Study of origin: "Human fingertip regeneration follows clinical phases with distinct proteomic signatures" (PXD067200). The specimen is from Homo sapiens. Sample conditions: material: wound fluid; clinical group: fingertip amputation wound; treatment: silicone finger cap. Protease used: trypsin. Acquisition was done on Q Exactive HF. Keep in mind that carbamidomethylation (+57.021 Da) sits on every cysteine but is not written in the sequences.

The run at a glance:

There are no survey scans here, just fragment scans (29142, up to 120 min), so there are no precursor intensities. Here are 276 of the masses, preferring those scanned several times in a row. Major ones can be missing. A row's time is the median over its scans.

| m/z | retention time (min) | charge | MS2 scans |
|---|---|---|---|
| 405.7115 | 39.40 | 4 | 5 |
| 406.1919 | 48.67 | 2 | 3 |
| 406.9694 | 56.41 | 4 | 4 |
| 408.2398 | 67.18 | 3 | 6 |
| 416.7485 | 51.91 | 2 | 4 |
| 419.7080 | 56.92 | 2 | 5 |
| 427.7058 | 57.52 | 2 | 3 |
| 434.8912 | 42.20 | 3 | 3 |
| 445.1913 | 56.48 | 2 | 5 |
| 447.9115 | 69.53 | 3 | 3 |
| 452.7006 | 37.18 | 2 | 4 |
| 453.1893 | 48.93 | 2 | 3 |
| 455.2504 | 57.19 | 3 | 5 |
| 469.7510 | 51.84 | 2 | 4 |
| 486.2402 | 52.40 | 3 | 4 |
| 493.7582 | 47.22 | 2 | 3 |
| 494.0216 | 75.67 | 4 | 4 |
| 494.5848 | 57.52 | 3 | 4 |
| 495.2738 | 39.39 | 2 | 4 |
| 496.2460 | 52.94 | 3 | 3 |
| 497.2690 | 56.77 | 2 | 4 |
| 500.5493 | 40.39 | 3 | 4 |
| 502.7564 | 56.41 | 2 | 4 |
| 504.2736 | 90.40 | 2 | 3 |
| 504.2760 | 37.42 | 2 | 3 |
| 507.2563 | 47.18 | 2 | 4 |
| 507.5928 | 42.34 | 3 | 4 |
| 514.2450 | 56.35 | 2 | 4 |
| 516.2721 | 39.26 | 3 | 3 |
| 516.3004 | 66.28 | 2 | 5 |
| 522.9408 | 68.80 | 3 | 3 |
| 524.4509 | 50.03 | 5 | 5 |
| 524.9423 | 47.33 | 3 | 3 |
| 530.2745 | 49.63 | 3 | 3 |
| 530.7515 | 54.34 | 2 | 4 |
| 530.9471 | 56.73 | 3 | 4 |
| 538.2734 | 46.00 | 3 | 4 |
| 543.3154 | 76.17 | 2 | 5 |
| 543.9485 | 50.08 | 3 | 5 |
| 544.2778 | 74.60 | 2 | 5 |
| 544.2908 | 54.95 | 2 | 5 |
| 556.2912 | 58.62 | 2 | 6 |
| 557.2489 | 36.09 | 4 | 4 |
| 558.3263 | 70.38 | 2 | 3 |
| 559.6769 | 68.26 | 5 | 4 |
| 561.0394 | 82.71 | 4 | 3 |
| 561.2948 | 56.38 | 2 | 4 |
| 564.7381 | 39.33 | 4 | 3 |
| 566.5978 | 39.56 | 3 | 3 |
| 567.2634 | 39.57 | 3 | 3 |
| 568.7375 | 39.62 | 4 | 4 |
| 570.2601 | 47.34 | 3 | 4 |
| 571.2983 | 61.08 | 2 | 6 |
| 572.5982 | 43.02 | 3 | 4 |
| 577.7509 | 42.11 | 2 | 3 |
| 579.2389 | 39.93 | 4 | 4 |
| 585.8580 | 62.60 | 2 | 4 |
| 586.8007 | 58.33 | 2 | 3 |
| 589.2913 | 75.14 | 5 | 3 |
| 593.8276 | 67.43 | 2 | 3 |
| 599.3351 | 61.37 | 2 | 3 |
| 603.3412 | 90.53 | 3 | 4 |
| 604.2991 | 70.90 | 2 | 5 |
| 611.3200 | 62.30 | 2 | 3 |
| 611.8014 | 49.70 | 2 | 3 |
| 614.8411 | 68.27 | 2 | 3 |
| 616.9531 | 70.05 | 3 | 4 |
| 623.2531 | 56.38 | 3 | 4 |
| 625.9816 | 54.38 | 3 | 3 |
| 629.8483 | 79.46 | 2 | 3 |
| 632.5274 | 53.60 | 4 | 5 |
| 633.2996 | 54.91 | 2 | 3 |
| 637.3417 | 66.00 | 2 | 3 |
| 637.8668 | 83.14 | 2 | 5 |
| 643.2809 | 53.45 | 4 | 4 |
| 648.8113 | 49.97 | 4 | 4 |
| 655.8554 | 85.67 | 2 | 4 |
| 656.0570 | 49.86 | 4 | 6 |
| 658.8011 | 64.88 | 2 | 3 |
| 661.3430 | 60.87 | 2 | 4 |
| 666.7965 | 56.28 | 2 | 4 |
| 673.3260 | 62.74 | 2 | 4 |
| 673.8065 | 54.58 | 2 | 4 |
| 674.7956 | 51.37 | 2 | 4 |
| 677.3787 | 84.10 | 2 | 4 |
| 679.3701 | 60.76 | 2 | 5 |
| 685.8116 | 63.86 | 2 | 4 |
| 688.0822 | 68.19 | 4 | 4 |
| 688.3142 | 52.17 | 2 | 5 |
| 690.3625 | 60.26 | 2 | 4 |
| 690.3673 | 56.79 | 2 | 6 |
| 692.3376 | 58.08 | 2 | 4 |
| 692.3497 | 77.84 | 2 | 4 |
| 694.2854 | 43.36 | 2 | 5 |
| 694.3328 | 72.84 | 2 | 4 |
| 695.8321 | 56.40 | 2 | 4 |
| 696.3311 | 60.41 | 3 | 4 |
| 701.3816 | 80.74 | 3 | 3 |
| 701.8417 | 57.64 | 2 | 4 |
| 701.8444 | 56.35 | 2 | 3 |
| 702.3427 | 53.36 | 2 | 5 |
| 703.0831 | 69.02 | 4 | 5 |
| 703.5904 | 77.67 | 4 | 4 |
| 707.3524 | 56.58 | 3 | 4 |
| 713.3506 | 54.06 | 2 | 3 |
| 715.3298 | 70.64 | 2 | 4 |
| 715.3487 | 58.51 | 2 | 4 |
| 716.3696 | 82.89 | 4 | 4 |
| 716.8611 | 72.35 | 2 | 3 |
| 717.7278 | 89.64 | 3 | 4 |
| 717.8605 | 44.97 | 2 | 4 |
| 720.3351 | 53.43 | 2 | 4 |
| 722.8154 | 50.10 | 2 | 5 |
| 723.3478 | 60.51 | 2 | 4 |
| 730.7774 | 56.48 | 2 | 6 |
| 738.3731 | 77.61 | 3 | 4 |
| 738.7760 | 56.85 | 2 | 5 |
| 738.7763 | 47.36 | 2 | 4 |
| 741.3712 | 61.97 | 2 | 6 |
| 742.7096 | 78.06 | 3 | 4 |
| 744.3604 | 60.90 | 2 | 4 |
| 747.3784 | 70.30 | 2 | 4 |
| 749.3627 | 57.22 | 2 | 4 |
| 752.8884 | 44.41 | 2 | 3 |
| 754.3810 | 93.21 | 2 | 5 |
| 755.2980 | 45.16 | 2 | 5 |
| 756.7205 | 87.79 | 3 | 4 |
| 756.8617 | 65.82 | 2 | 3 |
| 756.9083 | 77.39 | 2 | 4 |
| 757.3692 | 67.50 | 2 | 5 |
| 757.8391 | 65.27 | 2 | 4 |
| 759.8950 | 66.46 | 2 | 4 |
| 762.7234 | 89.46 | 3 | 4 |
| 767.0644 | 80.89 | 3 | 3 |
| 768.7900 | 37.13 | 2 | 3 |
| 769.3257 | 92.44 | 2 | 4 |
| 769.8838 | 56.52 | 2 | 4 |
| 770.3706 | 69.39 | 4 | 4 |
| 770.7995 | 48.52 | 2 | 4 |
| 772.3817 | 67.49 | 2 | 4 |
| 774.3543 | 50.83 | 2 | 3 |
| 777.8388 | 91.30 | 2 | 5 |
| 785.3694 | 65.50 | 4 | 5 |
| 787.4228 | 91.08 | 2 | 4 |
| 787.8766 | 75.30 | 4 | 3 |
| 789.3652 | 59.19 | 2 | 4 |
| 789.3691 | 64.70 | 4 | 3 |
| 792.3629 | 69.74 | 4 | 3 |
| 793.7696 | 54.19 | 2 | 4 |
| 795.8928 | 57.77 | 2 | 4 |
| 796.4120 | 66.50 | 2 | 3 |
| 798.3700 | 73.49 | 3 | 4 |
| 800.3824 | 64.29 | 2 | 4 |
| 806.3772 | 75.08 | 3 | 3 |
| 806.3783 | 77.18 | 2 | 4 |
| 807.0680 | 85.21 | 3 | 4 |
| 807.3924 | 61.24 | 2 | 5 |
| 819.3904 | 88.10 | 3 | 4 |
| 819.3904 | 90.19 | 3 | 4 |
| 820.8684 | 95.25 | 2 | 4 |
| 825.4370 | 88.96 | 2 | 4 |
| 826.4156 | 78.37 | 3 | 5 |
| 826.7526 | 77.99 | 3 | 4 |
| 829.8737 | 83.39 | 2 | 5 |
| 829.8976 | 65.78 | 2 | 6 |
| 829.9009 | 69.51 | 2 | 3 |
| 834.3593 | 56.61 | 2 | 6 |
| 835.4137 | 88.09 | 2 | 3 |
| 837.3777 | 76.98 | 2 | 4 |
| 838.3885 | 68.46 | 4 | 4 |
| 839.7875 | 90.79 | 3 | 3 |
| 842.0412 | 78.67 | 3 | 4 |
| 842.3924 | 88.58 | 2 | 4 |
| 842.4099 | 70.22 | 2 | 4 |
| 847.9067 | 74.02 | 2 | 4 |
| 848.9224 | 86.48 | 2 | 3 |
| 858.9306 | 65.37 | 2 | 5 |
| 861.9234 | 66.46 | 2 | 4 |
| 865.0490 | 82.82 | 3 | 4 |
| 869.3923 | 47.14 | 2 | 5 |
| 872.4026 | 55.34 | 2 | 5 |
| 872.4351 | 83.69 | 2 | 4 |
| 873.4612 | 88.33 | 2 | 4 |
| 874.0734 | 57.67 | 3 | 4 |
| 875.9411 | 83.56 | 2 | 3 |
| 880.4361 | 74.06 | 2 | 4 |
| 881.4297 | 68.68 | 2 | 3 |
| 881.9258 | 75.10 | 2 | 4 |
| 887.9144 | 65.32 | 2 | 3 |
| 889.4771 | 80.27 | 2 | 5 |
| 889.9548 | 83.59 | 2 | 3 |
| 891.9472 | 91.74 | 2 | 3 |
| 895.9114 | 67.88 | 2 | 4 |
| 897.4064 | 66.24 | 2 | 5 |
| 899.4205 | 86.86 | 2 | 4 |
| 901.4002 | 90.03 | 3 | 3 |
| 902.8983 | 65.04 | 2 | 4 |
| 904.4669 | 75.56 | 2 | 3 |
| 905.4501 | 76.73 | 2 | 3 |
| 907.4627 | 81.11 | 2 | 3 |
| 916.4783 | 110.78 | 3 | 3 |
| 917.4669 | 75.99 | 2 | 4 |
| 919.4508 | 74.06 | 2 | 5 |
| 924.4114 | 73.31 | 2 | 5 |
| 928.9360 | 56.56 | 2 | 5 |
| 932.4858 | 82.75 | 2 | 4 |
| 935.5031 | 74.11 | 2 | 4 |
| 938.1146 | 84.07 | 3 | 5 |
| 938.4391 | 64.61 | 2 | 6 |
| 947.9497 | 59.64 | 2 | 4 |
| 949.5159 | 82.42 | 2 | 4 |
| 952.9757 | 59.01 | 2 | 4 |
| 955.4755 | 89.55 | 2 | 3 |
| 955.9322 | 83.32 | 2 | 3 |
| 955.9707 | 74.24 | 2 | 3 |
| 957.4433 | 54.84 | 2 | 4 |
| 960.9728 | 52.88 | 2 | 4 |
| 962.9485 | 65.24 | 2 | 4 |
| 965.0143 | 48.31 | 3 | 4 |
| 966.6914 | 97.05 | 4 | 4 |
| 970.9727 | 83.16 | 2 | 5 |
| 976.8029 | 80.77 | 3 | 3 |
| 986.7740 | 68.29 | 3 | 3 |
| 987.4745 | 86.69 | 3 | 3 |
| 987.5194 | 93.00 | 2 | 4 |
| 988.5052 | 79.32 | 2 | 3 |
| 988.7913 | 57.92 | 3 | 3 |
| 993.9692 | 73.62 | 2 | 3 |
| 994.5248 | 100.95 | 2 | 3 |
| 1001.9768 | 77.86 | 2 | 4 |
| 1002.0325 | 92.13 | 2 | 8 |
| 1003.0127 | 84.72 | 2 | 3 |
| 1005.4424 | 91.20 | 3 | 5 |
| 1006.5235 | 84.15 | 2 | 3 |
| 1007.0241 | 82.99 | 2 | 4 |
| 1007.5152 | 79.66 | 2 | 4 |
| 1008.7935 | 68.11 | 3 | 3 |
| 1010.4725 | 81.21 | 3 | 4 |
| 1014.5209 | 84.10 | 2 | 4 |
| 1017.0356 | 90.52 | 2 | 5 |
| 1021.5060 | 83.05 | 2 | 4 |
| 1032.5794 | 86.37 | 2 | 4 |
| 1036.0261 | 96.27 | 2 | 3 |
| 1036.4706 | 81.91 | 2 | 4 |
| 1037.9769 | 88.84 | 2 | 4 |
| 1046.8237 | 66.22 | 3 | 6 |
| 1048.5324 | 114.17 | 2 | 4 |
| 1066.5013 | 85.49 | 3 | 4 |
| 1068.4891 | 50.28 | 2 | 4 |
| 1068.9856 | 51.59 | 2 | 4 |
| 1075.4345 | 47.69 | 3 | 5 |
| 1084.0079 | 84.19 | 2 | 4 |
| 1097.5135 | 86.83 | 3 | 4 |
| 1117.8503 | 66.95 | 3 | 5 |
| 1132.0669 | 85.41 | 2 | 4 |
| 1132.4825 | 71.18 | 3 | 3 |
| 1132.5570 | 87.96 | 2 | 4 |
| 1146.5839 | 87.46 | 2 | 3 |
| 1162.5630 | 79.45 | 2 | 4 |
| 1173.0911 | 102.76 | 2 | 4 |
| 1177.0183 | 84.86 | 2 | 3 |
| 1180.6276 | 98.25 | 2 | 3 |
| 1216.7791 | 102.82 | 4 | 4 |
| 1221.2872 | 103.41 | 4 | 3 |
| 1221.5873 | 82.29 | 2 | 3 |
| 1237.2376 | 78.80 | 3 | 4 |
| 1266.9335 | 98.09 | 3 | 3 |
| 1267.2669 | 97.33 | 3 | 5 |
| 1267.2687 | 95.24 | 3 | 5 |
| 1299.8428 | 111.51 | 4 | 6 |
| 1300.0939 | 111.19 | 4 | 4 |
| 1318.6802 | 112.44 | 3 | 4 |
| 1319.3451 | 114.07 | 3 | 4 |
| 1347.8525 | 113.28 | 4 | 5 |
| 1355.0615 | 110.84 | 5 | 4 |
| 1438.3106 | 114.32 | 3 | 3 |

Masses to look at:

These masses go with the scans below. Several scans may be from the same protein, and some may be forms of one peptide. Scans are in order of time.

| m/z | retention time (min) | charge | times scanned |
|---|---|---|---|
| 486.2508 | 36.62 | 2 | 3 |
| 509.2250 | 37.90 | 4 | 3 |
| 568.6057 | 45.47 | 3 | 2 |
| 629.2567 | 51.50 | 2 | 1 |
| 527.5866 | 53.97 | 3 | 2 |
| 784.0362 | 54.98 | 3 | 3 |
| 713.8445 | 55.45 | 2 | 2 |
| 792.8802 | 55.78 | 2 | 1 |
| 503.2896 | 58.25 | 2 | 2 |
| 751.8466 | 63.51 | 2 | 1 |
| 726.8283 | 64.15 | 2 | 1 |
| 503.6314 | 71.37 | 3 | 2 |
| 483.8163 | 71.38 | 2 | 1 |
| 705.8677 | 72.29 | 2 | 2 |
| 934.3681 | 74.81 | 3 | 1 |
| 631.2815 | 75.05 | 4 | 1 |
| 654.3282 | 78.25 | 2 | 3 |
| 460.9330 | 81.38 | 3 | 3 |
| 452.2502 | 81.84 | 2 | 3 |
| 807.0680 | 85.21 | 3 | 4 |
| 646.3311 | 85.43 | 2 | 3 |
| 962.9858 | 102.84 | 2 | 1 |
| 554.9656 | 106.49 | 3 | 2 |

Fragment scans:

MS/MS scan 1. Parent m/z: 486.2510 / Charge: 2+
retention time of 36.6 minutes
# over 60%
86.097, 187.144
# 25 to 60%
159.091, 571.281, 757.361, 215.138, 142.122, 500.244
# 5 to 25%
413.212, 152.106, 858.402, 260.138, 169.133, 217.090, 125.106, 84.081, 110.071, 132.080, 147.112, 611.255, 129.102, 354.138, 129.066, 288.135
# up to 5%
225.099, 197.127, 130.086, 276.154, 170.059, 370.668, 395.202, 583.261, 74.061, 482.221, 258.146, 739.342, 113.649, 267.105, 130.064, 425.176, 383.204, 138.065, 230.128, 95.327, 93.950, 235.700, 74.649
Potential peptides: {"LTWASHEK": 0.99}
Peak assignments: {"imm L/I": 86.097, "a2": 187.144, "imm W": 159.091, "y5": 571.281, "y6": 757.361, "b2": 215.138, "y4": 500.244, "y3": 413.212, "y7": 858.402, "internal TW-CO": 260.138, "imm K-NH3": 84.081, "imm H": 110.071, "y1": 147.112, "y1-H2O": 129.102, "internal SHE": 354.138, "internal TW": 288.135, "internal SH": 225.099, "b2-H2O": 197.127, "y1-NH3": 130.086, "y2": 276.154, "y6-NH3++": 370.668, "y3-H2O": 395.202, "imm T": 74.061, "y2-H2O": 258.146, "y6-H2O": 739.342, "internal HE": 267.105, "internal ASHE": 425.176, "b3-H2O": 383.204}

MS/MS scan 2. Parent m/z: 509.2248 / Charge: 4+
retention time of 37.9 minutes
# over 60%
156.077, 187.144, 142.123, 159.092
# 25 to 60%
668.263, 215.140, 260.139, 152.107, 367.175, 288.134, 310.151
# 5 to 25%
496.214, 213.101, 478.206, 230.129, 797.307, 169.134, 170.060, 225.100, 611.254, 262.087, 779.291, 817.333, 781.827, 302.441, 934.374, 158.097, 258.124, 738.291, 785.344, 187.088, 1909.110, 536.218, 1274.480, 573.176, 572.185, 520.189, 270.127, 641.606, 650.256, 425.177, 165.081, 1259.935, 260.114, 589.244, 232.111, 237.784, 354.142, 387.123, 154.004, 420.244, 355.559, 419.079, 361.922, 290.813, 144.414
Potential peptides: {"LTWASHEKM[Oxidation]HEGDEGPGH": 0.80, "LTWASH[Oxidation]EKMHEGDEGPGH": 0.15}
The site of the modification is ambiguous.
Peak assignments, taking the likeliest candidate: {"y1": 156.077, "a2": 187.144, "imm W": 159.092, "y7": 668.263, "b2": 215.140, "internal TW-CO": 260.139, "y4": 367.175, "internal TW": 288.134, "y3": 310.151, "y5": 496.214, "y2": 213.101, "y5-H2O": 478.206, "internal WA-CO": 230.129, "y8": 797.307, "internal SH": 225.100, "y8-H2O": 779.291, "y15++": 817.333, "y14++": 781.827, "y9": 934.374, "internal WA": 258.124, "y13++": 738.291, "y15-CH4SO++": 785.344, "y7-H2O": 650.256, "internal ASHE": 425.177, "internal SHE": 354.142}

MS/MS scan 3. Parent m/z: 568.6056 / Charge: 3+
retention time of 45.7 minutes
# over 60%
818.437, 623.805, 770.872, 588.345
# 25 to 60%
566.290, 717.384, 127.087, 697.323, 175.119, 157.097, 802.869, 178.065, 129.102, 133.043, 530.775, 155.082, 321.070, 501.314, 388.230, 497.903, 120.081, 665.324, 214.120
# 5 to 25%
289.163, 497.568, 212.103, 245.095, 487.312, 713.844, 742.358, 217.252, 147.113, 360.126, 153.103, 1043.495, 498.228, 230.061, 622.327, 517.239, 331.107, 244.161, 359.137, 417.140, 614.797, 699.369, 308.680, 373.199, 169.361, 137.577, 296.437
Potential peptides: {"VGGPM[Oxidation]DASVEEEGVRR": 0.99}
Peak assignments: {"y11++": 623.805, "y15-CH4SO++": 770.872, "y10++": 566.290, "y12++": 697.323, "y1": 175.119, "b2": 157.097, "y15++": 802.869, "a2": 129.102, "y9++": 530.775, "y13+++ M+1": 497.903, "y12-CH4SO++": 665.324, "b3": 214.120, "y13+++": 497.568, "internal GGP": 212.103, "y4": 487.312, "y4++": 244.161, "internal GGPM[Oxidation]": 359.137, "y11-H2O++": 614.797, "y5++": 308.680, "y6++": 373.199}

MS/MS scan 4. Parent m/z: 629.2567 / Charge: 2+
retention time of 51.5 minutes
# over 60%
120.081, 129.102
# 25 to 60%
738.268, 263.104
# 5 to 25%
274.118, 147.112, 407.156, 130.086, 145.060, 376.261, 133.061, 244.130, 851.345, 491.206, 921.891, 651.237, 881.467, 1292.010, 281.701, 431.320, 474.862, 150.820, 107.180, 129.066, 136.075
Potential peptides: {"GSFDISCDKDN": 0.99}
Peak assignments: {"imm F": 120.081, "y6": 738.268, "internal FD": 263.104, "b3-H2O": 274.118, "b4": 407.156, "b2": 145.060, "y1": 133.061, "internal DK": 244.130, "y7": 851.345, "y4": 491.206, "y5": 651.237}

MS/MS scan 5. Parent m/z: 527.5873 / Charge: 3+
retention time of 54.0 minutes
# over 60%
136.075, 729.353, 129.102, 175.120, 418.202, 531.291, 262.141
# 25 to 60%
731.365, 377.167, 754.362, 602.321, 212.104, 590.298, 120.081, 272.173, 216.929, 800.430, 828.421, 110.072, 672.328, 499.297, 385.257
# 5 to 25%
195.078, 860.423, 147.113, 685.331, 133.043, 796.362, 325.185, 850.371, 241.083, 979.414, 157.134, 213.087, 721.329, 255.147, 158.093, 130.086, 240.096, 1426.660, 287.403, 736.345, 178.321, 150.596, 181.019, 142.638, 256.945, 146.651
Potential peptides: {"KTLCSMEEAINER": 0.99}
Peak assignments: {"y1": 175.120, "y3": 418.202, "y4": 531.291, "y6": 731.365, "y5": 602.321, "b5": 590.298, "y7": 860.423, "imm C(cam)": 133.043, "b7": 850.371, "b8": 979.414, "b6": 721.329, "y1-NH3": 158.093}

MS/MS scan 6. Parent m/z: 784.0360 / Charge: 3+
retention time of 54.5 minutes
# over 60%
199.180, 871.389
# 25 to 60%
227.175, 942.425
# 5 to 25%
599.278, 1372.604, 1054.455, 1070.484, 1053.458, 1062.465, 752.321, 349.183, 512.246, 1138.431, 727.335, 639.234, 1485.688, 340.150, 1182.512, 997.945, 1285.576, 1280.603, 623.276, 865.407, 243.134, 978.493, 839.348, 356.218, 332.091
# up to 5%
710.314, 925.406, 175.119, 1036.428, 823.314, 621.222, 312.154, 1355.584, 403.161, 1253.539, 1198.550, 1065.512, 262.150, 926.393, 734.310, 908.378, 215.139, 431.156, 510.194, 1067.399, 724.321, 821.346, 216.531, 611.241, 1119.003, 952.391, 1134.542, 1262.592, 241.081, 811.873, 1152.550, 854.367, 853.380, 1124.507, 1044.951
Potential peptides: {"LLEGEDAHLSSQQASGQSYSSR": 0.99}
Peak assignments: {"a2": 199.180, "y8": 871.389, "b2": 227.175, "y9": 942.425, "y5": 599.278, "y13": 1372.604, "y10-NH3 M+1": 1054.455, "y10": 1070.484, "y10-NH3": 1053.458, "y20++": 1062.465, "y3": 349.183, "y4": 512.246, "y6": 727.335, "y14": 1485.688, "y19++": 997.945, "y12": 1285.576, "b12": 1280.603, "b8": 865.407, "internal LE": 243.134, "b9": 978.493, "b3": 356.218, "y6-NH3": 710.314, "y9-NH3": 925.406, "y1": 175.119, "y13-NH3": 1355.584, "y11": 1198.550, "b10": 1065.512, "y2": 262.150, "internal LE-CO": 215.139, "y21++": 1119.003, "b11-H2O": 1134.542, "b12-H2O": 1262.592, "y15++": 811.873, "b11": 1152.550, "y8-NH3": 854.367, "y8-H2O": 853.380}

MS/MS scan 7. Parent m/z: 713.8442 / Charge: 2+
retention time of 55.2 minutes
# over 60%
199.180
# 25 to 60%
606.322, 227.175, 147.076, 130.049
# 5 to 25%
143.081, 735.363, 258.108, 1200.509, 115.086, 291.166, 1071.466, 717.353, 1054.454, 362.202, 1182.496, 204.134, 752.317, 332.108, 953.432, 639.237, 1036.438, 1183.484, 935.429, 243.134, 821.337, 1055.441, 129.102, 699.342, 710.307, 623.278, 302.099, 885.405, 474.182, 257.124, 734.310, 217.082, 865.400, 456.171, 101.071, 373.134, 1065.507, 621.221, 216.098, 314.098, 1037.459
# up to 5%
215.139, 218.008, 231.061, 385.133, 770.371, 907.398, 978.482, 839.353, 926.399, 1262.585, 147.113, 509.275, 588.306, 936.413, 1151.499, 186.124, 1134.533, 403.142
Against scan 6, this peptide measures about 923.41 Da lighter. Recurring here: that scan's b2, b8, b9 and b10. Moved by the same mass: scan 6's y10 to 147.076 (y1 here).
Potential peptides: {"LLEGEDAHLSSQQ": 0.99}
Peak assignments: {"a2": 199.180, "b2": 227.175, "y1": 147.076, "y1-NH3": 130.049, "y2-NH3": 258.108, "y11": 1200.509, "y10": 1071.466, "y10-NH3": 1054.454, "y11-H2O": 1182.496, "y11-NH3": 1183.484, "internal LE": 243.134, "y6": 699.342, "internal GED": 302.099, "y8": 885.405, "y2-H2O": 257.124, "b8": 865.400, "imm Q": 101.071, "internal GEDA": 373.134, "b10": 1065.507, "internal SQ": 216.098, "internal LE-CO": 215.139, "y7": 770.371, "b9": 978.482, "b12-H2O": 1262.585, "b11-H2O": 1134.533}

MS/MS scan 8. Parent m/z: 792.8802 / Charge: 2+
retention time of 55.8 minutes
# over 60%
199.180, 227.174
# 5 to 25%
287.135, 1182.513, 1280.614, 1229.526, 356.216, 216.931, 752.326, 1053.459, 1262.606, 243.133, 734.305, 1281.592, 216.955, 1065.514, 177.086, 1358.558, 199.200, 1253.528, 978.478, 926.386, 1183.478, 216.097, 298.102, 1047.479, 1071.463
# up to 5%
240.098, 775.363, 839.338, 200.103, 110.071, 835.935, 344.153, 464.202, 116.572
Relative to scan 7, this peptide measures about 158.07 Da heavier. Recurring here: scan 7's b2, b9 and b10. Moved by the same mass: that scan's y10 to 1229.526 (y12 here), y11 to 1358.558 (y13 here).
Potential peptides: {"LLEGEDAHLSSQQAS": 0.85, "anything else": 0.15}
Peak assignments: {"a2": 199.180, "b2": 227.174, "y3-H2O": 287.135, "b12": 1280.614, "y12": 1229.526, "b3": 356.216, "b12-H2O": 1262.606, "internal LE": 243.133, "b10": 1065.514, "y2": 177.086, "y13": 1358.558, "b9": 978.478, "internal SQ": 216.097, "internal QA": 200.103, "imm H": 110.071, "internal SQQ": 344.153}

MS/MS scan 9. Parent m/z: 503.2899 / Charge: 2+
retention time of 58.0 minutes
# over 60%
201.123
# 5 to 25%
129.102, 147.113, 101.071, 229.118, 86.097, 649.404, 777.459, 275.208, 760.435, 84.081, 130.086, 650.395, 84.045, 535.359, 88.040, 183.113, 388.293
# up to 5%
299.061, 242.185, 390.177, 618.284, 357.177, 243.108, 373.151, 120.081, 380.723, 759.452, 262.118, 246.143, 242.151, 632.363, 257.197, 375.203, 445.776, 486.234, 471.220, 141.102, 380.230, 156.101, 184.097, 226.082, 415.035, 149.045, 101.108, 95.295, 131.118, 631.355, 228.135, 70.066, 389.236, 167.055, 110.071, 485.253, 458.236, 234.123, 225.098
Potential peptides: {"DLQNFLKK": 0.99}
Peak assignments: {"a2": 201.123, "y1-H2O": 129.102, "y1": 147.113, "imm Q": 101.071, "b2": 229.118, "imm L/I": 86.097, "y5": 649.404, "y6": 777.459, "y2": 275.208, "y6-NH3": 760.435, "imm K-NH3": 84.081, "y1-NH3": 130.086, "imm Q-NH3": 84.045, "y4": 535.359, "a1": 88.040, "y3": 388.293, "internal LK": 242.185, "internal QNF": 390.177, "b5": 618.284, "b3": 357.177, "internal QN": 243.108, "imm F": 120.081, "y6-NH3++": 380.723, "internal NF": 262.118, "internal LQ": 242.151, "y2-H2O": 257.197, "internal NFL": 375.203, "y7++": 445.776, "b4": 471.220, "imm K": 101.108, "y6++": 389.236, "internal NF-CO": 234.123}

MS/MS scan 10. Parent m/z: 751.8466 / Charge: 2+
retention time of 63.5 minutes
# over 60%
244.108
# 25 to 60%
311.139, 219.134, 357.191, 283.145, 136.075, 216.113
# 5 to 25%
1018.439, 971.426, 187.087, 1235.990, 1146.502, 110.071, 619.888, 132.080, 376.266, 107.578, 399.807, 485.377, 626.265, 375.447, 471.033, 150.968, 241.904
Potential peptides: {"GWLQSSDHGQTSSL": 0.85, "anything else": 0.15}
Peak assignments: {"b2": 244.108, "y2": 219.134, "b3": 357.191, "a2": 216.113, "y10": 1018.439, "y11": 1146.502, "imm H": 110.071}

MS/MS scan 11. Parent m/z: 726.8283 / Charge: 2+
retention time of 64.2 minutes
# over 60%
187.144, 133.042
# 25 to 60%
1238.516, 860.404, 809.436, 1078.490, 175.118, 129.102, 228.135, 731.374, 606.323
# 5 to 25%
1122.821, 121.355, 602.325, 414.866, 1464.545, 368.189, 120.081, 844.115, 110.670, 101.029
Relative to scan 5, this peptide measures about 128.10 Da lighter. Recurring here: scan 5's y1, y5, y6 and y7.
Potential peptides: {"TLCSMEEAINER": 0.99}
Peak assignments: {"a2": 187.144, "imm C(cam)": 133.042, "y10": 1238.516, "y7": 860.404, "y9": 1078.490, "y1": 175.118, "internal IN": 228.135, "y6": 731.374, "y5": 602.325}

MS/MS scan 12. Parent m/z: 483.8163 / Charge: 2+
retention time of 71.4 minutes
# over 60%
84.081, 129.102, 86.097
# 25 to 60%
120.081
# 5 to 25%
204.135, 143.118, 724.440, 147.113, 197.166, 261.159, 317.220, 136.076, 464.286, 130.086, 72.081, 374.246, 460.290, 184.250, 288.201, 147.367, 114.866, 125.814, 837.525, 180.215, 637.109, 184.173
Potential peptides: {"KLFIFLGK selected as M+1": 0.99}
Peak assignments: {"imm K-NH3": 84.081, "y1-H2O": 129.102, "imm L/I": 86.097, "imm F": 120.081, "y2": 204.135, "y6": 724.440, "y1": 147.113, "y3": 317.220, "y4": 464.286, "y1-NH3": 130.086, "internal LFI": 374.246, "y7": 837.525}

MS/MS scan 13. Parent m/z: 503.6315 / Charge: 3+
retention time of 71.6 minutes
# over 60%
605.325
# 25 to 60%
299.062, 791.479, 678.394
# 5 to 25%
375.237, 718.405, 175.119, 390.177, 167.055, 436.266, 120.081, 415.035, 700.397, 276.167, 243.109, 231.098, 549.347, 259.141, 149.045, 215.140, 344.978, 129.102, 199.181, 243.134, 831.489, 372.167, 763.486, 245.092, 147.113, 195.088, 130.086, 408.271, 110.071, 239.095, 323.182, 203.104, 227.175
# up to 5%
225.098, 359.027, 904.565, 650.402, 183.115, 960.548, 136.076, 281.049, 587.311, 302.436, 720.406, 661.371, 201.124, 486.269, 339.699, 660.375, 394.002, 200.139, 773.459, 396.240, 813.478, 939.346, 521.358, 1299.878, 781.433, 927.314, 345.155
Potential peptides: {"KGHILELLTEVTR": 0.99}
Peak assignments: {"y5": 605.325, "b7": 791.479, "b6": 678.394, "y3": 375.237, "y6": 718.405, "y1": 175.119, "b4": 436.266, "y6-H2O": 700.397, "y2": 276.167, "internal TE": 231.098, "b5": 549.347, "y2-NH3": 259.141, "internal LT": 215.140, "internal IL-CO": 199.181, "internal LE": 243.134, "y7": 831.489, "a7": 763.486, "internal GH": 195.088, "a4": 408.271, "imm H": 110.071, "b3": 323.182, "internal TE-CO": 203.104, "internal IL": 227.175, "b8": 904.565, "a6": 650.402, "y8": 960.548, "y5-H2O": 587.311, "b6-NH3": 661.371, "internal VT": 201.124, "y4-H2O": 486.269, "b6++": 339.699, "b6-H2O": 660.375, "b7-H2O": 773.459, "b7++": 396.240, "y7-H2O": 813.478, "a5": 521.358}

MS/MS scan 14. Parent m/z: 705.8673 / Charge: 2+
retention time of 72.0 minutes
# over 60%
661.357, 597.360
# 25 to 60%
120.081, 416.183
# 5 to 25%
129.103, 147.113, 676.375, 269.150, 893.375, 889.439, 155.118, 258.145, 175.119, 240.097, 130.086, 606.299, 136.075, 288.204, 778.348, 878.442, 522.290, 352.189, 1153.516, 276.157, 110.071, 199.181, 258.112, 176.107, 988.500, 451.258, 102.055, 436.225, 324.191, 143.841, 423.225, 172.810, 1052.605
Potential peptides: {"[Delta:H(2)C(2)]-KGTNYLADVFEK": 0.60, "anything else": 0.40}
Peak assignments: {"imm F": 120.081, "y1-H2O": 129.103, "y1": 147.113, "b8": 889.439, "b1": 155.118, "y2-H2O": 258.145, "y1-NH3": 130.086, "imm Y": 136.075, "y4": 522.290, "b6++": 352.189, "y2": 276.157, "b9": 988.500, "imm E": 102.055, "b8-H2O++": 436.225, "y3": 423.225}

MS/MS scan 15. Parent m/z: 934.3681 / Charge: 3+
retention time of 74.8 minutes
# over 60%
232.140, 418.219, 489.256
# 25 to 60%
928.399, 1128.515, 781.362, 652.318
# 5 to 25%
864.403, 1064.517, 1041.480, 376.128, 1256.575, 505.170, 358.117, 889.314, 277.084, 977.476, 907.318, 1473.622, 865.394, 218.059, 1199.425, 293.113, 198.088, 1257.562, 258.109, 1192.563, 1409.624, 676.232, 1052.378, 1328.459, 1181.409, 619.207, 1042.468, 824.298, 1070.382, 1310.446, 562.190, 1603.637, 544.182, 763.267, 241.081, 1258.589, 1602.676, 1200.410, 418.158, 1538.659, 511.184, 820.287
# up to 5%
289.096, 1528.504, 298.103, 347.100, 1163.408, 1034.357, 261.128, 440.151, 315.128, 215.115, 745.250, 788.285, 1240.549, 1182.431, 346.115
Potential peptides: {"CSQEGGGSGSYEEGCQSLM[Oxidation]EYAWGR": 0.99}
Peak assignments: {"y2": 232.140, "y3": 418.219, "y4": 489.256, "y7": 928.399, "y9": 1128.515, "y6": 781.362, "y5": 652.318, "y7-CH4SO": 864.403, "y9-CH4SO": 1064.517, "y8": 1041.480, "b3": 376.128, "y10": 1256.575, "b4": 505.170, "b3-H2O": 358.117, "b10-H2O": 889.314, "internal M[Oxidation]E": 277.084, "y8-CH4SO": 977.476, "b10": 907.318, "y12": 1473.622, "internal GC": 218.059, "b12": 1199.425, "internal YE": 293.113, "internal QE": 258.109, "y12-CH4SO": 1409.624, "b7": 676.232, "b11-H2O": 1052.378, "b13": 1328.459, "b12-H2O": 1181.409, "b6": 619.207, "b11": 1070.382, "b13-H2O": 1310.446, "b5": 562.190, "b5-H2O": 544.182, "b8": 763.267, "y13": 1602.676, "y13-CH4SO": 1538.659, "internal M[Oxidation]EYA": 511.184, "b9": 820.287, "internal CQ": 289.096, "b15-NH3": 1528.504, "internal EGC": 347.100, "internal LM[Oxidation]": 261.128, "internal M[Oxidation]EY": 440.151, "internal QEG": 315.128, "y2-NH3": 215.115, "b8-H2O": 745.250, "internal GCQ": 346.115}

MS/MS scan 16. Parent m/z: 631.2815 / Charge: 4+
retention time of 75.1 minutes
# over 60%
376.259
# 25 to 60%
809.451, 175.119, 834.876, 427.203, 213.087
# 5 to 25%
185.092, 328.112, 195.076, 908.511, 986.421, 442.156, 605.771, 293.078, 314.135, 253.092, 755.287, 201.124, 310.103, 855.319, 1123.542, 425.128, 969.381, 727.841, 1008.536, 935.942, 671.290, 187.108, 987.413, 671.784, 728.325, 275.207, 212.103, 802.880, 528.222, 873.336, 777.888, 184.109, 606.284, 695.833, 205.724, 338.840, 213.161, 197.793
Potential peptides: {"NPDDPDTVDVIMHM[Oxidation]LDRDHDR": 0.90, "NPDDPDTVDVIM[Oxidation]HMLDRDHDR": 0.05}
The site of the modification is ambiguous.
Peak assignments, taking the likeliest candidate: {"y1": 175.119, "y13++": 834.876, "y3": 427.203, "internal PDD": 328.112, "b2-NH3": 195.076, "b4": 442.156, "y9++": 605.771, "internal PDT": 314.135, "b7": 755.287, "b3-NH3": 310.103, "b4-NH3": 425.128, "b9": 969.381, "y11++": 727.841, "y10++": 671.290, "b2": 212.103, "y13-CH4SO++": 802.880, "a2": 184.109, "y11-CH4SO++": 695.833}

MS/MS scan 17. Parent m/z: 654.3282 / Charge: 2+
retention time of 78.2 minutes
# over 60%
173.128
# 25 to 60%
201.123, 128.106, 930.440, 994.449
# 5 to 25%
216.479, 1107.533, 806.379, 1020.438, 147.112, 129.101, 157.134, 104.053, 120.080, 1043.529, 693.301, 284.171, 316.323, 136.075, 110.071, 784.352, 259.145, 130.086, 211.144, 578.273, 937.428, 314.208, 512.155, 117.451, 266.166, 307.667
Potential peptides: {"SIIGMIDM[Oxidation]FHK": 0.99}
Peak assignments: {"a2": 173.128, "b2": 201.123, "y8": 994.449, "y9": 1107.533, "y6": 806.379, "y1": 147.112, "y1-H2O": 129.101, "imm M": 104.053, "imm F": 120.080, "y9-CH4SO": 1043.529, "y5": 693.301, "y2": 284.171, "imm H": 110.071, "y1-NH3": 130.086, "y4": 578.273, "y7": 937.428, "b3": 314.208}

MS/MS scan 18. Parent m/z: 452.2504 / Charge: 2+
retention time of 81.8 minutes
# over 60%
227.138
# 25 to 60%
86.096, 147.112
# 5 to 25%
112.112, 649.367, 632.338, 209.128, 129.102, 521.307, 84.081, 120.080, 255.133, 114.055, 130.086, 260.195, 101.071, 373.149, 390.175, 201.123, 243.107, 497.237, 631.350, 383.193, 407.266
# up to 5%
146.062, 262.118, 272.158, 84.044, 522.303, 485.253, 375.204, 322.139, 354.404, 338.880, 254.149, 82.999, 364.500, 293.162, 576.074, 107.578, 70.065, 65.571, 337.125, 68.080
Potential peptides: {"[Delta:H(2)C(2)]-DLQNFLK": 0.85, "anything else": 0.15}
Peak assignments: {"a2": 227.138, "imm L/I": 86.096, "y1": 147.112, "y5": 649.367, "y5-NH3": 632.338, "y1-H2O": 129.102, "y4": 521.307, "imm K-NH3": 84.081, "imm F": 120.080, "b2": 255.133, "a1": 114.055, "y1-NH3": 130.086, "y2": 260.195, "imm Q": 101.071, "internal QNF": 390.175, "internal QN": 243.107, "b4": 497.237, "b3": 383.193, "y3": 407.266, "internal NF": 262.118, "imm Q-NH3": 84.044, "internal NFL": 375.204}

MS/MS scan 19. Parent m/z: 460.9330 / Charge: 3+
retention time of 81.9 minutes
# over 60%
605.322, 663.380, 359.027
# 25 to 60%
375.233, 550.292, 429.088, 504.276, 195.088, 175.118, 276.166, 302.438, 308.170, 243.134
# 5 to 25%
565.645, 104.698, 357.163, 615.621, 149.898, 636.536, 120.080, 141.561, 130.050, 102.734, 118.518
Compared with scan 13, the neutral mass is about 128.10 Da lighter. Shared peaks include that scan's y1, y2, y3 and y5. Moved by the same mass: that scan's b3 to 195.088 (b2 here), b4 to 308.170 (b3 here), b6 to 550.292 (b5 here), b7 to 663.380 (b6 here).
Potential peptides: {"GHILELLTEVTR": 0.99}
Peak assignments: {"y5": 605.322, "b6": 663.380, "y3": 375.233, "b5": 550.292, "y4": 504.276, "b2": 195.088, "y1": 175.118, "y2": 276.166, "b3": 308.170, "internal LE": 243.134}

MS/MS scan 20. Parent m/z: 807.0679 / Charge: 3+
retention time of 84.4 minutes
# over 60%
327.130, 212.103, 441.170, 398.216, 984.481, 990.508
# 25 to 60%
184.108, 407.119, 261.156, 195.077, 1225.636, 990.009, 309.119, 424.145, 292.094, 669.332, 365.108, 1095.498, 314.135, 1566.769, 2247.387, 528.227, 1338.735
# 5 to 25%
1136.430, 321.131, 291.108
Potential peptides: {"NPNDPDTVDIILQSLDRDHNK": 0.90}
Peak assignments: {"internal PND": 327.130, "b2": 212.103, "b4": 441.170, "y3": 398.216, "y8": 984.481, "y17++ M+1": 990.508, "a2": 184.108, "y2": 261.156, "b2-NH3": 195.077, "y10": 1225.636, "y17++": 990.009, "b3-NH3": 309.119, "b4-NH3": 424.145, "y5": 669.332, "y9-NH3": 1095.498, "internal PDT": 314.135, "internal PDTVD": 528.227, "y11": 1338.735}

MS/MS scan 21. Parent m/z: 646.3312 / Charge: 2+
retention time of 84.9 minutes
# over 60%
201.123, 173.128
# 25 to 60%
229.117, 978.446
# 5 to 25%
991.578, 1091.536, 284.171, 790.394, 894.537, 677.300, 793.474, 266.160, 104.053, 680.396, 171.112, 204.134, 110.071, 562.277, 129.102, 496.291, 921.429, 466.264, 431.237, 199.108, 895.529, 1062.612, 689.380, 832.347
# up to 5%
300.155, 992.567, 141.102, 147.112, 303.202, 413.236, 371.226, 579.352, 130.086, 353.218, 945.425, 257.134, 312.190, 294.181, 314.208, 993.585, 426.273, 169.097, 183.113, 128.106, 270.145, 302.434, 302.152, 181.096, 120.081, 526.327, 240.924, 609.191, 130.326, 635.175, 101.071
Against scan 17, this peptide measures about 15.99 Da lighter. Shared peaks include scan 17's b2, b3, y1 and y2. Shifted by that mass: scan 17's y4 to 562.277, y5 to 677.300, y6 to 790.394, y7 to 921.429, y8 to 978.446.
Potential peptides: {"SIIGMIDMFHK": 0.99}
Peak assignments: {"b2": 201.123, "a2": 173.128, "y8": 978.446, "y9": 1091.536, "y2": 284.171, "y6": 790.394, "y5": 677.300, "y2-H2O": 266.160, "imm M": 104.053, "internal IG": 171.112, "imm H": 110.071, "y4": 562.277, "y1-H2O": 129.102, "y7": 921.429, "y3": 431.237, "y1": 147.112, "b4": 371.226, "y1-NH3": 130.086, "b4-H2O": 353.218, "b3": 314.208, "b2-H2O": 183.113, "internal IGM": 302.152, "imm F": 120.081}
Probably co-isolated: DIAPTLTLYVGK (2+, m/z 645.87): y2 204.134, b2 229.117, b3 300.155, y3 303.202, y4 466.264, y5 579.352, y6 680.396, y7 793.474, y9 991.578, y10 1062.612

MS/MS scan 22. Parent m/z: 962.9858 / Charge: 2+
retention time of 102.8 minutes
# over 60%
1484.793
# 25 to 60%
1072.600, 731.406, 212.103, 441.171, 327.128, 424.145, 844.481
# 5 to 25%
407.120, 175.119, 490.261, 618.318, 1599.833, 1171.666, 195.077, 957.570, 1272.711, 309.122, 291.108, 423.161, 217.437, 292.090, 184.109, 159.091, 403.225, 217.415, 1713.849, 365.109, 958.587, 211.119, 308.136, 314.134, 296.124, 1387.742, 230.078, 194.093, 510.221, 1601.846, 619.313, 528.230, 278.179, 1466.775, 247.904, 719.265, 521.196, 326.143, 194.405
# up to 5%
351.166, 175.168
Relative to scan 20, this peptide measures about 494.22 Da lighter. Shared peaks include that scan's b2 and b4. Shifted by that mass: that scan's y8 to 490.261 (y4 here), y10 to 731.406 (y6 here).
Potential peptides: {"NPNDPDTVDIILQSLDR": 0.99}
Peak assignments: {"y13": 1484.793, "y9": 1072.600, "y6": 731.406, "b2": 212.103, "b4": 441.171, "internal PND": 327.128, "b4-NH3": 424.145, "y7": 844.481, "y1": 175.119, "y4": 490.261, "y5": 618.318, "y14": 1599.833, "y10": 1171.666, "b2-NH3": 195.077, "y8": 957.570, "y11": 1272.711, "b3-NH3": 309.122, "b4-H2O": 423.161, "a2": 184.109, "y3": 403.225, "y15": 1713.849, "b3-H2O": 308.136, "internal PDT": 314.134, "internal PDT-H2O": 296.124, "y12": 1387.742, "internal ND": 230.078, "b2-H2O": 194.093, "internal PDTVD": 528.230, "y13-H2O": 1466.775, "b5-NH3": 521.196, "b3": 326.143}

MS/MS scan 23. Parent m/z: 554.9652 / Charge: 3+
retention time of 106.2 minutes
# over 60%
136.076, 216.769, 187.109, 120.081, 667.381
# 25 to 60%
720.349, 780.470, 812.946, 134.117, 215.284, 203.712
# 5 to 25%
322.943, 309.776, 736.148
Potential peptides: {"KVDFTEYLLM[Oxidation]IFK": 0.90}
Peak assignments: {"imm Y": 136.076, "imm F": 120.081, "y5": 667.381, "b6": 720.349, "y6": 780.470}

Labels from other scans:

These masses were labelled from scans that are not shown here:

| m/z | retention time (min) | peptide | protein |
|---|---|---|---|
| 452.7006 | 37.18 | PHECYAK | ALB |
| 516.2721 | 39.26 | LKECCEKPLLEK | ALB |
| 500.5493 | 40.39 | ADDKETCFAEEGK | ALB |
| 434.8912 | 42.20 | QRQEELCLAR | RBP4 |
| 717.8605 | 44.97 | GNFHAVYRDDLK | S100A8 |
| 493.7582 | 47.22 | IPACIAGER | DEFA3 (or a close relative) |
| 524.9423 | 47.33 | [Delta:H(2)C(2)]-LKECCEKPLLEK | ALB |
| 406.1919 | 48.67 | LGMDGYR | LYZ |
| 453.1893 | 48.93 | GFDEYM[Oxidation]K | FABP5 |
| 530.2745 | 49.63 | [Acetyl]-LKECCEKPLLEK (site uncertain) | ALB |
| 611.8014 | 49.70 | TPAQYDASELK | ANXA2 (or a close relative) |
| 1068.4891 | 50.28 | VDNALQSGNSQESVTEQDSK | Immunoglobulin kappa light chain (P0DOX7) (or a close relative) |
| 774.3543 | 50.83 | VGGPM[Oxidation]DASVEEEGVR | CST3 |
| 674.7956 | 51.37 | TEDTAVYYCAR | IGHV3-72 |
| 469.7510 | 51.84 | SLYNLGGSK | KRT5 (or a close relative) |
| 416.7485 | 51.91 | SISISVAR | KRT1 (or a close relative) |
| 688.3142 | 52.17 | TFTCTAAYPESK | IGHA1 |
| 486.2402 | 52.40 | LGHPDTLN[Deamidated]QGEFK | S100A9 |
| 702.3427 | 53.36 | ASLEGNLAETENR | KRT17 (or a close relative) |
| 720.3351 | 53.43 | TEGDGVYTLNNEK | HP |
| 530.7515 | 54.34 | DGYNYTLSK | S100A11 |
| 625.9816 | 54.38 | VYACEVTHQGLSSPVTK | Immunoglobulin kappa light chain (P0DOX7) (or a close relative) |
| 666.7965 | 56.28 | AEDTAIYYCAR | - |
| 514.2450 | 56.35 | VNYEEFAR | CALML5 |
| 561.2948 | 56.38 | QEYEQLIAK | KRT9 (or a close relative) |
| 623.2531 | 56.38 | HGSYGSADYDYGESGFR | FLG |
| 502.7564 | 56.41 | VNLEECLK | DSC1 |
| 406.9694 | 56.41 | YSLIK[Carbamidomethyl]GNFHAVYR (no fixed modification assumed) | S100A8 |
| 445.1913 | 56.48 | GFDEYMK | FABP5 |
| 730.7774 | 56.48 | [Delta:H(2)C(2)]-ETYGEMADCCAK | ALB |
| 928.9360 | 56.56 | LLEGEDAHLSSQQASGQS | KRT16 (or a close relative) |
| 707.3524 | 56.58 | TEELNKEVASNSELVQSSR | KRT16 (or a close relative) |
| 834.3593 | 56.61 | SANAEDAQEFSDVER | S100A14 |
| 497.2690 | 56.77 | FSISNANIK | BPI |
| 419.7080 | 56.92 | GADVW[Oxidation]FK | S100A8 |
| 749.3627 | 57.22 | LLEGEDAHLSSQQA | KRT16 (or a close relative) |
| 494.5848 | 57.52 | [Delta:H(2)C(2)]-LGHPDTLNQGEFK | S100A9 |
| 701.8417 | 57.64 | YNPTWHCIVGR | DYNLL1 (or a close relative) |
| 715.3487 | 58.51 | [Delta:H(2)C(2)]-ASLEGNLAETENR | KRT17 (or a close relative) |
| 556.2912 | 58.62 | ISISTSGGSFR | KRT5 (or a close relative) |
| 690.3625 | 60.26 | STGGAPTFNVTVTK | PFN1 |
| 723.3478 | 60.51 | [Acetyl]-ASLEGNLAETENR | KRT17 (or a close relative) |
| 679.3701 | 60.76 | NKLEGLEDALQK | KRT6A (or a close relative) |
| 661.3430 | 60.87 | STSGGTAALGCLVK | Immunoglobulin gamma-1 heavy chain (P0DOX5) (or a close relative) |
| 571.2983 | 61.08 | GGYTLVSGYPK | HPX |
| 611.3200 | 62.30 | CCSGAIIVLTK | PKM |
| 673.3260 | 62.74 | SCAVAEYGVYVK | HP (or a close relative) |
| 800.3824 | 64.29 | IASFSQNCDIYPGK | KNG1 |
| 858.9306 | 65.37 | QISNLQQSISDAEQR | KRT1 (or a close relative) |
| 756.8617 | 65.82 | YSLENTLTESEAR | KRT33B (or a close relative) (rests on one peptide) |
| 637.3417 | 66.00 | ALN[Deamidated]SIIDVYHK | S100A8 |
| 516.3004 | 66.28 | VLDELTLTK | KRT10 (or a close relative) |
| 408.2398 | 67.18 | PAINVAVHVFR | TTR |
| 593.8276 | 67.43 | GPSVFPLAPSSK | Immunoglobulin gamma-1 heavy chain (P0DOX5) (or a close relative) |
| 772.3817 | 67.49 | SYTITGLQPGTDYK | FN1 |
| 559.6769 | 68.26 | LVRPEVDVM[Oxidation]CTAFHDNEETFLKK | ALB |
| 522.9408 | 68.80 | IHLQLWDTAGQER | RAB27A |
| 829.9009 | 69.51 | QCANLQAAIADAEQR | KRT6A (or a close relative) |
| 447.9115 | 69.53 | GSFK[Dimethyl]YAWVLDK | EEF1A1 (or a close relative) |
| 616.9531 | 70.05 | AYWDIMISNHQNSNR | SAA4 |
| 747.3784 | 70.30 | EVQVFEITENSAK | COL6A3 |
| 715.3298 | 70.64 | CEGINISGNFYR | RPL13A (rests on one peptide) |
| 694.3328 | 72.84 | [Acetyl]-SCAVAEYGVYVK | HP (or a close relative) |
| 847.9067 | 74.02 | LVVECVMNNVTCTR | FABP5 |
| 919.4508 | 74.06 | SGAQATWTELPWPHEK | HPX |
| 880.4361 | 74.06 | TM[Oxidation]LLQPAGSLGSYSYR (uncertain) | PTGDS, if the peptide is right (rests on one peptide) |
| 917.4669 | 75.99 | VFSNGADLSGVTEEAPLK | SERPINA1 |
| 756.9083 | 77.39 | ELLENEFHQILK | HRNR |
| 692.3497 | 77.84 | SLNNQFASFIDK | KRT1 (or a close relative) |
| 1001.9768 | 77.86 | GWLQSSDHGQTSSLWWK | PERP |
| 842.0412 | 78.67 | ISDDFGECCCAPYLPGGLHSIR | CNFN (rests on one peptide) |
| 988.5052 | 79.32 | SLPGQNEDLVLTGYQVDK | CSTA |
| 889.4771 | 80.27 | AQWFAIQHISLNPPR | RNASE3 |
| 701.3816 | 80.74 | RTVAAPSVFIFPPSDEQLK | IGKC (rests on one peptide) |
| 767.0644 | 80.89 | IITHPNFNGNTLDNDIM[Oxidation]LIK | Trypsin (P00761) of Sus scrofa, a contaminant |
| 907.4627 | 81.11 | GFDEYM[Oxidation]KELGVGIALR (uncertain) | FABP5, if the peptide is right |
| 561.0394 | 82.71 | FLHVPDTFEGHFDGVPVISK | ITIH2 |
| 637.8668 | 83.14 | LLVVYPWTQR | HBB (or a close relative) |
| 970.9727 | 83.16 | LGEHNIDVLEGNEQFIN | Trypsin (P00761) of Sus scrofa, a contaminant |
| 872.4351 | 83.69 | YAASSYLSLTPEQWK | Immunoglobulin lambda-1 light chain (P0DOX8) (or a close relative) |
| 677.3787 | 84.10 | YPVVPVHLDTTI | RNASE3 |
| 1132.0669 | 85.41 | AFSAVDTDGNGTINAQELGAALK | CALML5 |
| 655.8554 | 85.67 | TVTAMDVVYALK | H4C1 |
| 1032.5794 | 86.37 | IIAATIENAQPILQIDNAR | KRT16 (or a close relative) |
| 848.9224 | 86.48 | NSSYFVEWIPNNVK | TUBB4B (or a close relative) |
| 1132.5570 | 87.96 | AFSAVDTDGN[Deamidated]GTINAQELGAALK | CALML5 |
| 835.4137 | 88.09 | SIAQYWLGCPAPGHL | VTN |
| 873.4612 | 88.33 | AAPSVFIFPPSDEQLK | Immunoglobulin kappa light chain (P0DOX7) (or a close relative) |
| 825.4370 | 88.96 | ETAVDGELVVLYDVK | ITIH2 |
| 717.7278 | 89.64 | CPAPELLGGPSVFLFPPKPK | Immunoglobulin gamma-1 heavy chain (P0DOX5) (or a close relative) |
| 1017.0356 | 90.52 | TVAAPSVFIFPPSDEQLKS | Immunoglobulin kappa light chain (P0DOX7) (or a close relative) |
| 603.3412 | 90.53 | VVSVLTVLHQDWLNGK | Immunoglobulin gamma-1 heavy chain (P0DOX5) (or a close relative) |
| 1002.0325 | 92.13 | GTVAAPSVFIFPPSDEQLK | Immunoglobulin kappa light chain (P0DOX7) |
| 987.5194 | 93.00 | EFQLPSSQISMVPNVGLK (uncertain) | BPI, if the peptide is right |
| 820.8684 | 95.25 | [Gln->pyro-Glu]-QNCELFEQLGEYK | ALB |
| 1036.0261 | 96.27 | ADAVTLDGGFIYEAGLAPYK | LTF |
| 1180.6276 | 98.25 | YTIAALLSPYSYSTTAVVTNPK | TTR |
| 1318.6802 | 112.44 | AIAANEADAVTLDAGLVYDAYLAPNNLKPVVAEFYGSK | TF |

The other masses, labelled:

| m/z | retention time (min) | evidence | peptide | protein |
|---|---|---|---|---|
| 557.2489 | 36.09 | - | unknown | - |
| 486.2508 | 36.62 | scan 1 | LTWASHEK | S100A9 |
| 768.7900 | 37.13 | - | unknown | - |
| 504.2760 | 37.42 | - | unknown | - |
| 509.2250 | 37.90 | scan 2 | LTWASHEKM[Oxidation]HEGDEGPGH (site uncertain) | S100A9 |
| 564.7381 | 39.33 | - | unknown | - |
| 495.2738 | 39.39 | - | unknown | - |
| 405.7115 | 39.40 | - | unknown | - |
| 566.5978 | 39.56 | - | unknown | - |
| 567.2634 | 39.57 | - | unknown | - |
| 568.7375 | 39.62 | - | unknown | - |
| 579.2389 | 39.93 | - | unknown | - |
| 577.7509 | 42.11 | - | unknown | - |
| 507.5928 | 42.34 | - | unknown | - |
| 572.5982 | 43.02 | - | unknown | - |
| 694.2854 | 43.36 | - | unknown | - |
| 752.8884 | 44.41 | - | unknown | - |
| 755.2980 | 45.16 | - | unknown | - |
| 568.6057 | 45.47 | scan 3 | VGGPM[Oxidation]DASVEEEGVRR | CST3 |
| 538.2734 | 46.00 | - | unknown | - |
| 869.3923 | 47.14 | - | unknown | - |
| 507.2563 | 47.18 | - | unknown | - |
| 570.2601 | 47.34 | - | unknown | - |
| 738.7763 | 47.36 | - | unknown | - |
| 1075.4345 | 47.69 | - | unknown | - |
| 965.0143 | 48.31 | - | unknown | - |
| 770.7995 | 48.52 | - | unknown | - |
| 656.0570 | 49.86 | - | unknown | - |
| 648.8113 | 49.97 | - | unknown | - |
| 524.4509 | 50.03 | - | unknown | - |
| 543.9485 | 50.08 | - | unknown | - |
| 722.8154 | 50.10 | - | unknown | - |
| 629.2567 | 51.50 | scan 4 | GSFDISCDKDN | CAMP |
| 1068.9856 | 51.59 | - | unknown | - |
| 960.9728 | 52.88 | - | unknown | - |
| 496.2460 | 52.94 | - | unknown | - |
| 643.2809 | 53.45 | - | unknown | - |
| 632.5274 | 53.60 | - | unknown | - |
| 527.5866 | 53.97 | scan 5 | KTLCSMEEAINER | RETN |
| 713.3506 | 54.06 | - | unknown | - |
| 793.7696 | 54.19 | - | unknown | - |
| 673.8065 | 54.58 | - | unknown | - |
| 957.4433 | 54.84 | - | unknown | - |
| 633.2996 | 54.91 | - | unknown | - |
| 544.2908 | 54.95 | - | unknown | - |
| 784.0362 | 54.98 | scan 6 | LLEGEDAHLSSQQASGQSYSSR | KRT16 (or a close relative) |
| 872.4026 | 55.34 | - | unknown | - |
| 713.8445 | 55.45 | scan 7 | LLEGEDAHLSSQQ | KRT16 (or a close relative) |
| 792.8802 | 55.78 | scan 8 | LLEGEDAHLSSQQAS | KRT16 (or a close relative) |
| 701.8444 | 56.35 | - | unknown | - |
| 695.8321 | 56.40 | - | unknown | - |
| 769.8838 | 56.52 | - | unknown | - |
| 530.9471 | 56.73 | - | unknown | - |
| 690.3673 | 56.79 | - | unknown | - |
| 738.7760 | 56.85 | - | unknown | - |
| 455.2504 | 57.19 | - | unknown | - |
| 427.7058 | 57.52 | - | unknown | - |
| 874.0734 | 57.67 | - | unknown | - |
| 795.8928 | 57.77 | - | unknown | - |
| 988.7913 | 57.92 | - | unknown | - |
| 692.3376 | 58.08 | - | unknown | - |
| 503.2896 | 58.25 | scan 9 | DLQNFLKK | S100A9 |
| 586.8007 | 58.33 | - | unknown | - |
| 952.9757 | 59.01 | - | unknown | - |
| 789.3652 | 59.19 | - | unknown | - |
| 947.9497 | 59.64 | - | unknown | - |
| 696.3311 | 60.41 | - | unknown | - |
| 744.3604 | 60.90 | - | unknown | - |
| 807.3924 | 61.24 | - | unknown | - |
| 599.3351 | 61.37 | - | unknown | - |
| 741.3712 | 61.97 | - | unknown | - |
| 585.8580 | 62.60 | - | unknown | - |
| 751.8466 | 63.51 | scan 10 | GWLQSSDHGQTSSL | PERP |
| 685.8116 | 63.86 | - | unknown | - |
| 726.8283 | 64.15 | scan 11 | TLCSMEEAINER | RETN |
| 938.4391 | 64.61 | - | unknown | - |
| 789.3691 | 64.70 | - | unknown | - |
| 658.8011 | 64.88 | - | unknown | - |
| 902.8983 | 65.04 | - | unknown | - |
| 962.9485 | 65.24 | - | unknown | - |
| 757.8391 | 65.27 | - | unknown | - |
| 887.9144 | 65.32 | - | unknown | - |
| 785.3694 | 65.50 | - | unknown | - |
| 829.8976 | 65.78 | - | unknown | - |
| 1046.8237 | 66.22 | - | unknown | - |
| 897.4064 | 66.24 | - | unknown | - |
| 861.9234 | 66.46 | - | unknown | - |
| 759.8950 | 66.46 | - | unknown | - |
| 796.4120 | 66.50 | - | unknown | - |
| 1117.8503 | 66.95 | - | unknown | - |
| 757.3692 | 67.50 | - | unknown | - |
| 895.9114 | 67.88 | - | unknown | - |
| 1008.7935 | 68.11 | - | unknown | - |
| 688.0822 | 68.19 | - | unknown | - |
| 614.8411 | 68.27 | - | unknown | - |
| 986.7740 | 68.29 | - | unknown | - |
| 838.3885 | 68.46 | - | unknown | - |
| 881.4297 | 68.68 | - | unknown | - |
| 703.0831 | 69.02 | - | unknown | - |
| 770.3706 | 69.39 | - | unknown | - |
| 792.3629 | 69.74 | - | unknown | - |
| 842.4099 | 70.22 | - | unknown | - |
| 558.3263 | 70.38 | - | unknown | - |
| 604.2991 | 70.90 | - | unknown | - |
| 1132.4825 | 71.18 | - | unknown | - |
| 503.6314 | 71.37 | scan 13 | KGHILELLTEVTR | CASP14 |
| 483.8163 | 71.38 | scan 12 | KLFIFLGK selected as M+1 | SDR16C5 |
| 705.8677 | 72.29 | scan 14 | [Delta:H(2)C(2)]-KGTNYLADVFEK (uncertain) | S100A7, if the peptide is right |
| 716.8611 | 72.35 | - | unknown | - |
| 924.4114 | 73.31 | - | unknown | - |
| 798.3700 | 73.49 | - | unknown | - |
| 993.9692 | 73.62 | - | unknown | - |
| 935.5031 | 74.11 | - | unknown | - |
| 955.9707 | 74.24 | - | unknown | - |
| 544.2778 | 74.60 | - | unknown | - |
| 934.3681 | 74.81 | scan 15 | CSQEGGGSGSYEEGCQSLM[Oxidation]EYAWGR | PERP |
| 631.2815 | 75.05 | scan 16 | NPDDPDTVDVIMHM[Oxidation]LDRDHDR (site uncertain) | FLG2 |
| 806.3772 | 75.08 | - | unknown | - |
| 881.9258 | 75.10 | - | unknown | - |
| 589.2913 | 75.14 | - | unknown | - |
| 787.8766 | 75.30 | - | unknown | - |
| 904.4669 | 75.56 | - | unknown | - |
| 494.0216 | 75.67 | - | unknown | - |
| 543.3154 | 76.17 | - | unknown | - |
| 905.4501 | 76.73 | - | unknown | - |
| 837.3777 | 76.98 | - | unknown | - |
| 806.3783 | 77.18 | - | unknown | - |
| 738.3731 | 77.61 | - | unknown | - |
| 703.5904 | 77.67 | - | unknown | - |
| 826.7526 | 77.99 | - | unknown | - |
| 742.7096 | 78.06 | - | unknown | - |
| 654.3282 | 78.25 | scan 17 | SIIGMIDM[Oxidation]FHK | S100A7 (or a close relative) |
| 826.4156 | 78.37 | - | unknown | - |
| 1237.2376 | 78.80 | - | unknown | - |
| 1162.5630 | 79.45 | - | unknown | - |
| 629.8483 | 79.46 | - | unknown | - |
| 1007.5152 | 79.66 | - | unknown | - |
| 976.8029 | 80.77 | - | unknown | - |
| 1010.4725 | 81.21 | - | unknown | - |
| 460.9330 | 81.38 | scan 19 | GHILELLTEVTR | CASP14 |
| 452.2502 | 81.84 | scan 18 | [Delta:H(2)C(2)]-DLQNFLK | S100A9 |
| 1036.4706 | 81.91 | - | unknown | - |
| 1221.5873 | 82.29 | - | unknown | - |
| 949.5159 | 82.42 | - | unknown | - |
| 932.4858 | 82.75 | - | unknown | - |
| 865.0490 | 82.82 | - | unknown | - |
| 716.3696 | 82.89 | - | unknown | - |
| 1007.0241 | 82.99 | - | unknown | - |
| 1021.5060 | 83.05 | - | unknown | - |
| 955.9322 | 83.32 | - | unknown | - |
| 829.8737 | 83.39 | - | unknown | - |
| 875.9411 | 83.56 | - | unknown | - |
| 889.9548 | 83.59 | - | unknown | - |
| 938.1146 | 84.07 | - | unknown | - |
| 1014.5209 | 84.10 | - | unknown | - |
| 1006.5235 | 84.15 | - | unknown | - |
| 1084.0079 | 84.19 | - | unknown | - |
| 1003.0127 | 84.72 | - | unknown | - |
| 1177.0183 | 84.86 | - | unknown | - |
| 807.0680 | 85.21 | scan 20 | NPNDPDTVDIILQSLDRDHNK | HRNR |
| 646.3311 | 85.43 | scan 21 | SIIGMIDMFHK | S100A7 (or a close relative) |
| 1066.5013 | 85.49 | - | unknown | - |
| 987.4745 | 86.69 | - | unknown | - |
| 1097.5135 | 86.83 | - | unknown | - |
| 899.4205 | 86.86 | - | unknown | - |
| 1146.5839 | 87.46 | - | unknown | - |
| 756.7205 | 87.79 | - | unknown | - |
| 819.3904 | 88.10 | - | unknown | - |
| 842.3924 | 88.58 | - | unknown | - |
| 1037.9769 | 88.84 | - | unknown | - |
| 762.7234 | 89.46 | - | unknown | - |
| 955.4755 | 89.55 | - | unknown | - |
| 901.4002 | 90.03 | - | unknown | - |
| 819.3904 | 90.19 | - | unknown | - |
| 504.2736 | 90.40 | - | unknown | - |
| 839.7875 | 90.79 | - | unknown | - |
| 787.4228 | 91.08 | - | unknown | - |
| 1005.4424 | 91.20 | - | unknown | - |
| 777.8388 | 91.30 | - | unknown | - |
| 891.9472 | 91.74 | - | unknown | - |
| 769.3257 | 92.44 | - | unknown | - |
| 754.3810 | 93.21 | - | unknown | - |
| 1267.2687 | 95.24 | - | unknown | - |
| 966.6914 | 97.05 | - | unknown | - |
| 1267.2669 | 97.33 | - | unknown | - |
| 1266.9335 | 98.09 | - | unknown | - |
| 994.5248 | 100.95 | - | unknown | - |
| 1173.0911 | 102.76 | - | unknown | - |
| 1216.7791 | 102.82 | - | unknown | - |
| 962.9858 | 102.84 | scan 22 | NPNDPDTVDIILQSLDR | HRNR |
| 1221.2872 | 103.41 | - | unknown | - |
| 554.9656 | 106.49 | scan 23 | KVDFTEYLLM[Oxidation]IFK | HRNR |
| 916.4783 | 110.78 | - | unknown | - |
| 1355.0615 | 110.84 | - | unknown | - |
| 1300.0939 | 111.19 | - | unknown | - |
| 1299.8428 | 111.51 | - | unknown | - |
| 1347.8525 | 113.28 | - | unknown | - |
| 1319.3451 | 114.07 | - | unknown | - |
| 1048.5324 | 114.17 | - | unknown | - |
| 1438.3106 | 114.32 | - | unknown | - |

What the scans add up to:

- Scans 1, 2, 9 and 18: 4 peptides of Protein S100-A9 (S100A9, P06702). These scans cover residues 44-51 and 86-103 of its 114 residues.
- Scans 5 and 11: 2 peptides of Resistin (RETN, Q9HD89). These scans cover residues 19-31 of its 108 residues.
- Scans 6, 7 and 8: 3 peptides of Keratin, type I cytoskeletal 16 (KRT16, P08779). These scans cover residues 420-441 of its 473 residues.
- Scans 10 and 15: 2 peptides of p53 apoptosis effector related to PMP-22 (PERP, Q96FX8). These scans cover residues 34-47 and 51-75 of its 193 residues.
- Scans 13 and 19: 2 peptides of Caspase-14 (CASP14, P31944). These scans cover residues 199-211 of its 242 residues.
- Scans 20, 22 and 23: 3 peptides of Hornerin (HRNR, Q86YZ3). These scans cover residues 47-80 of its 2850 residues.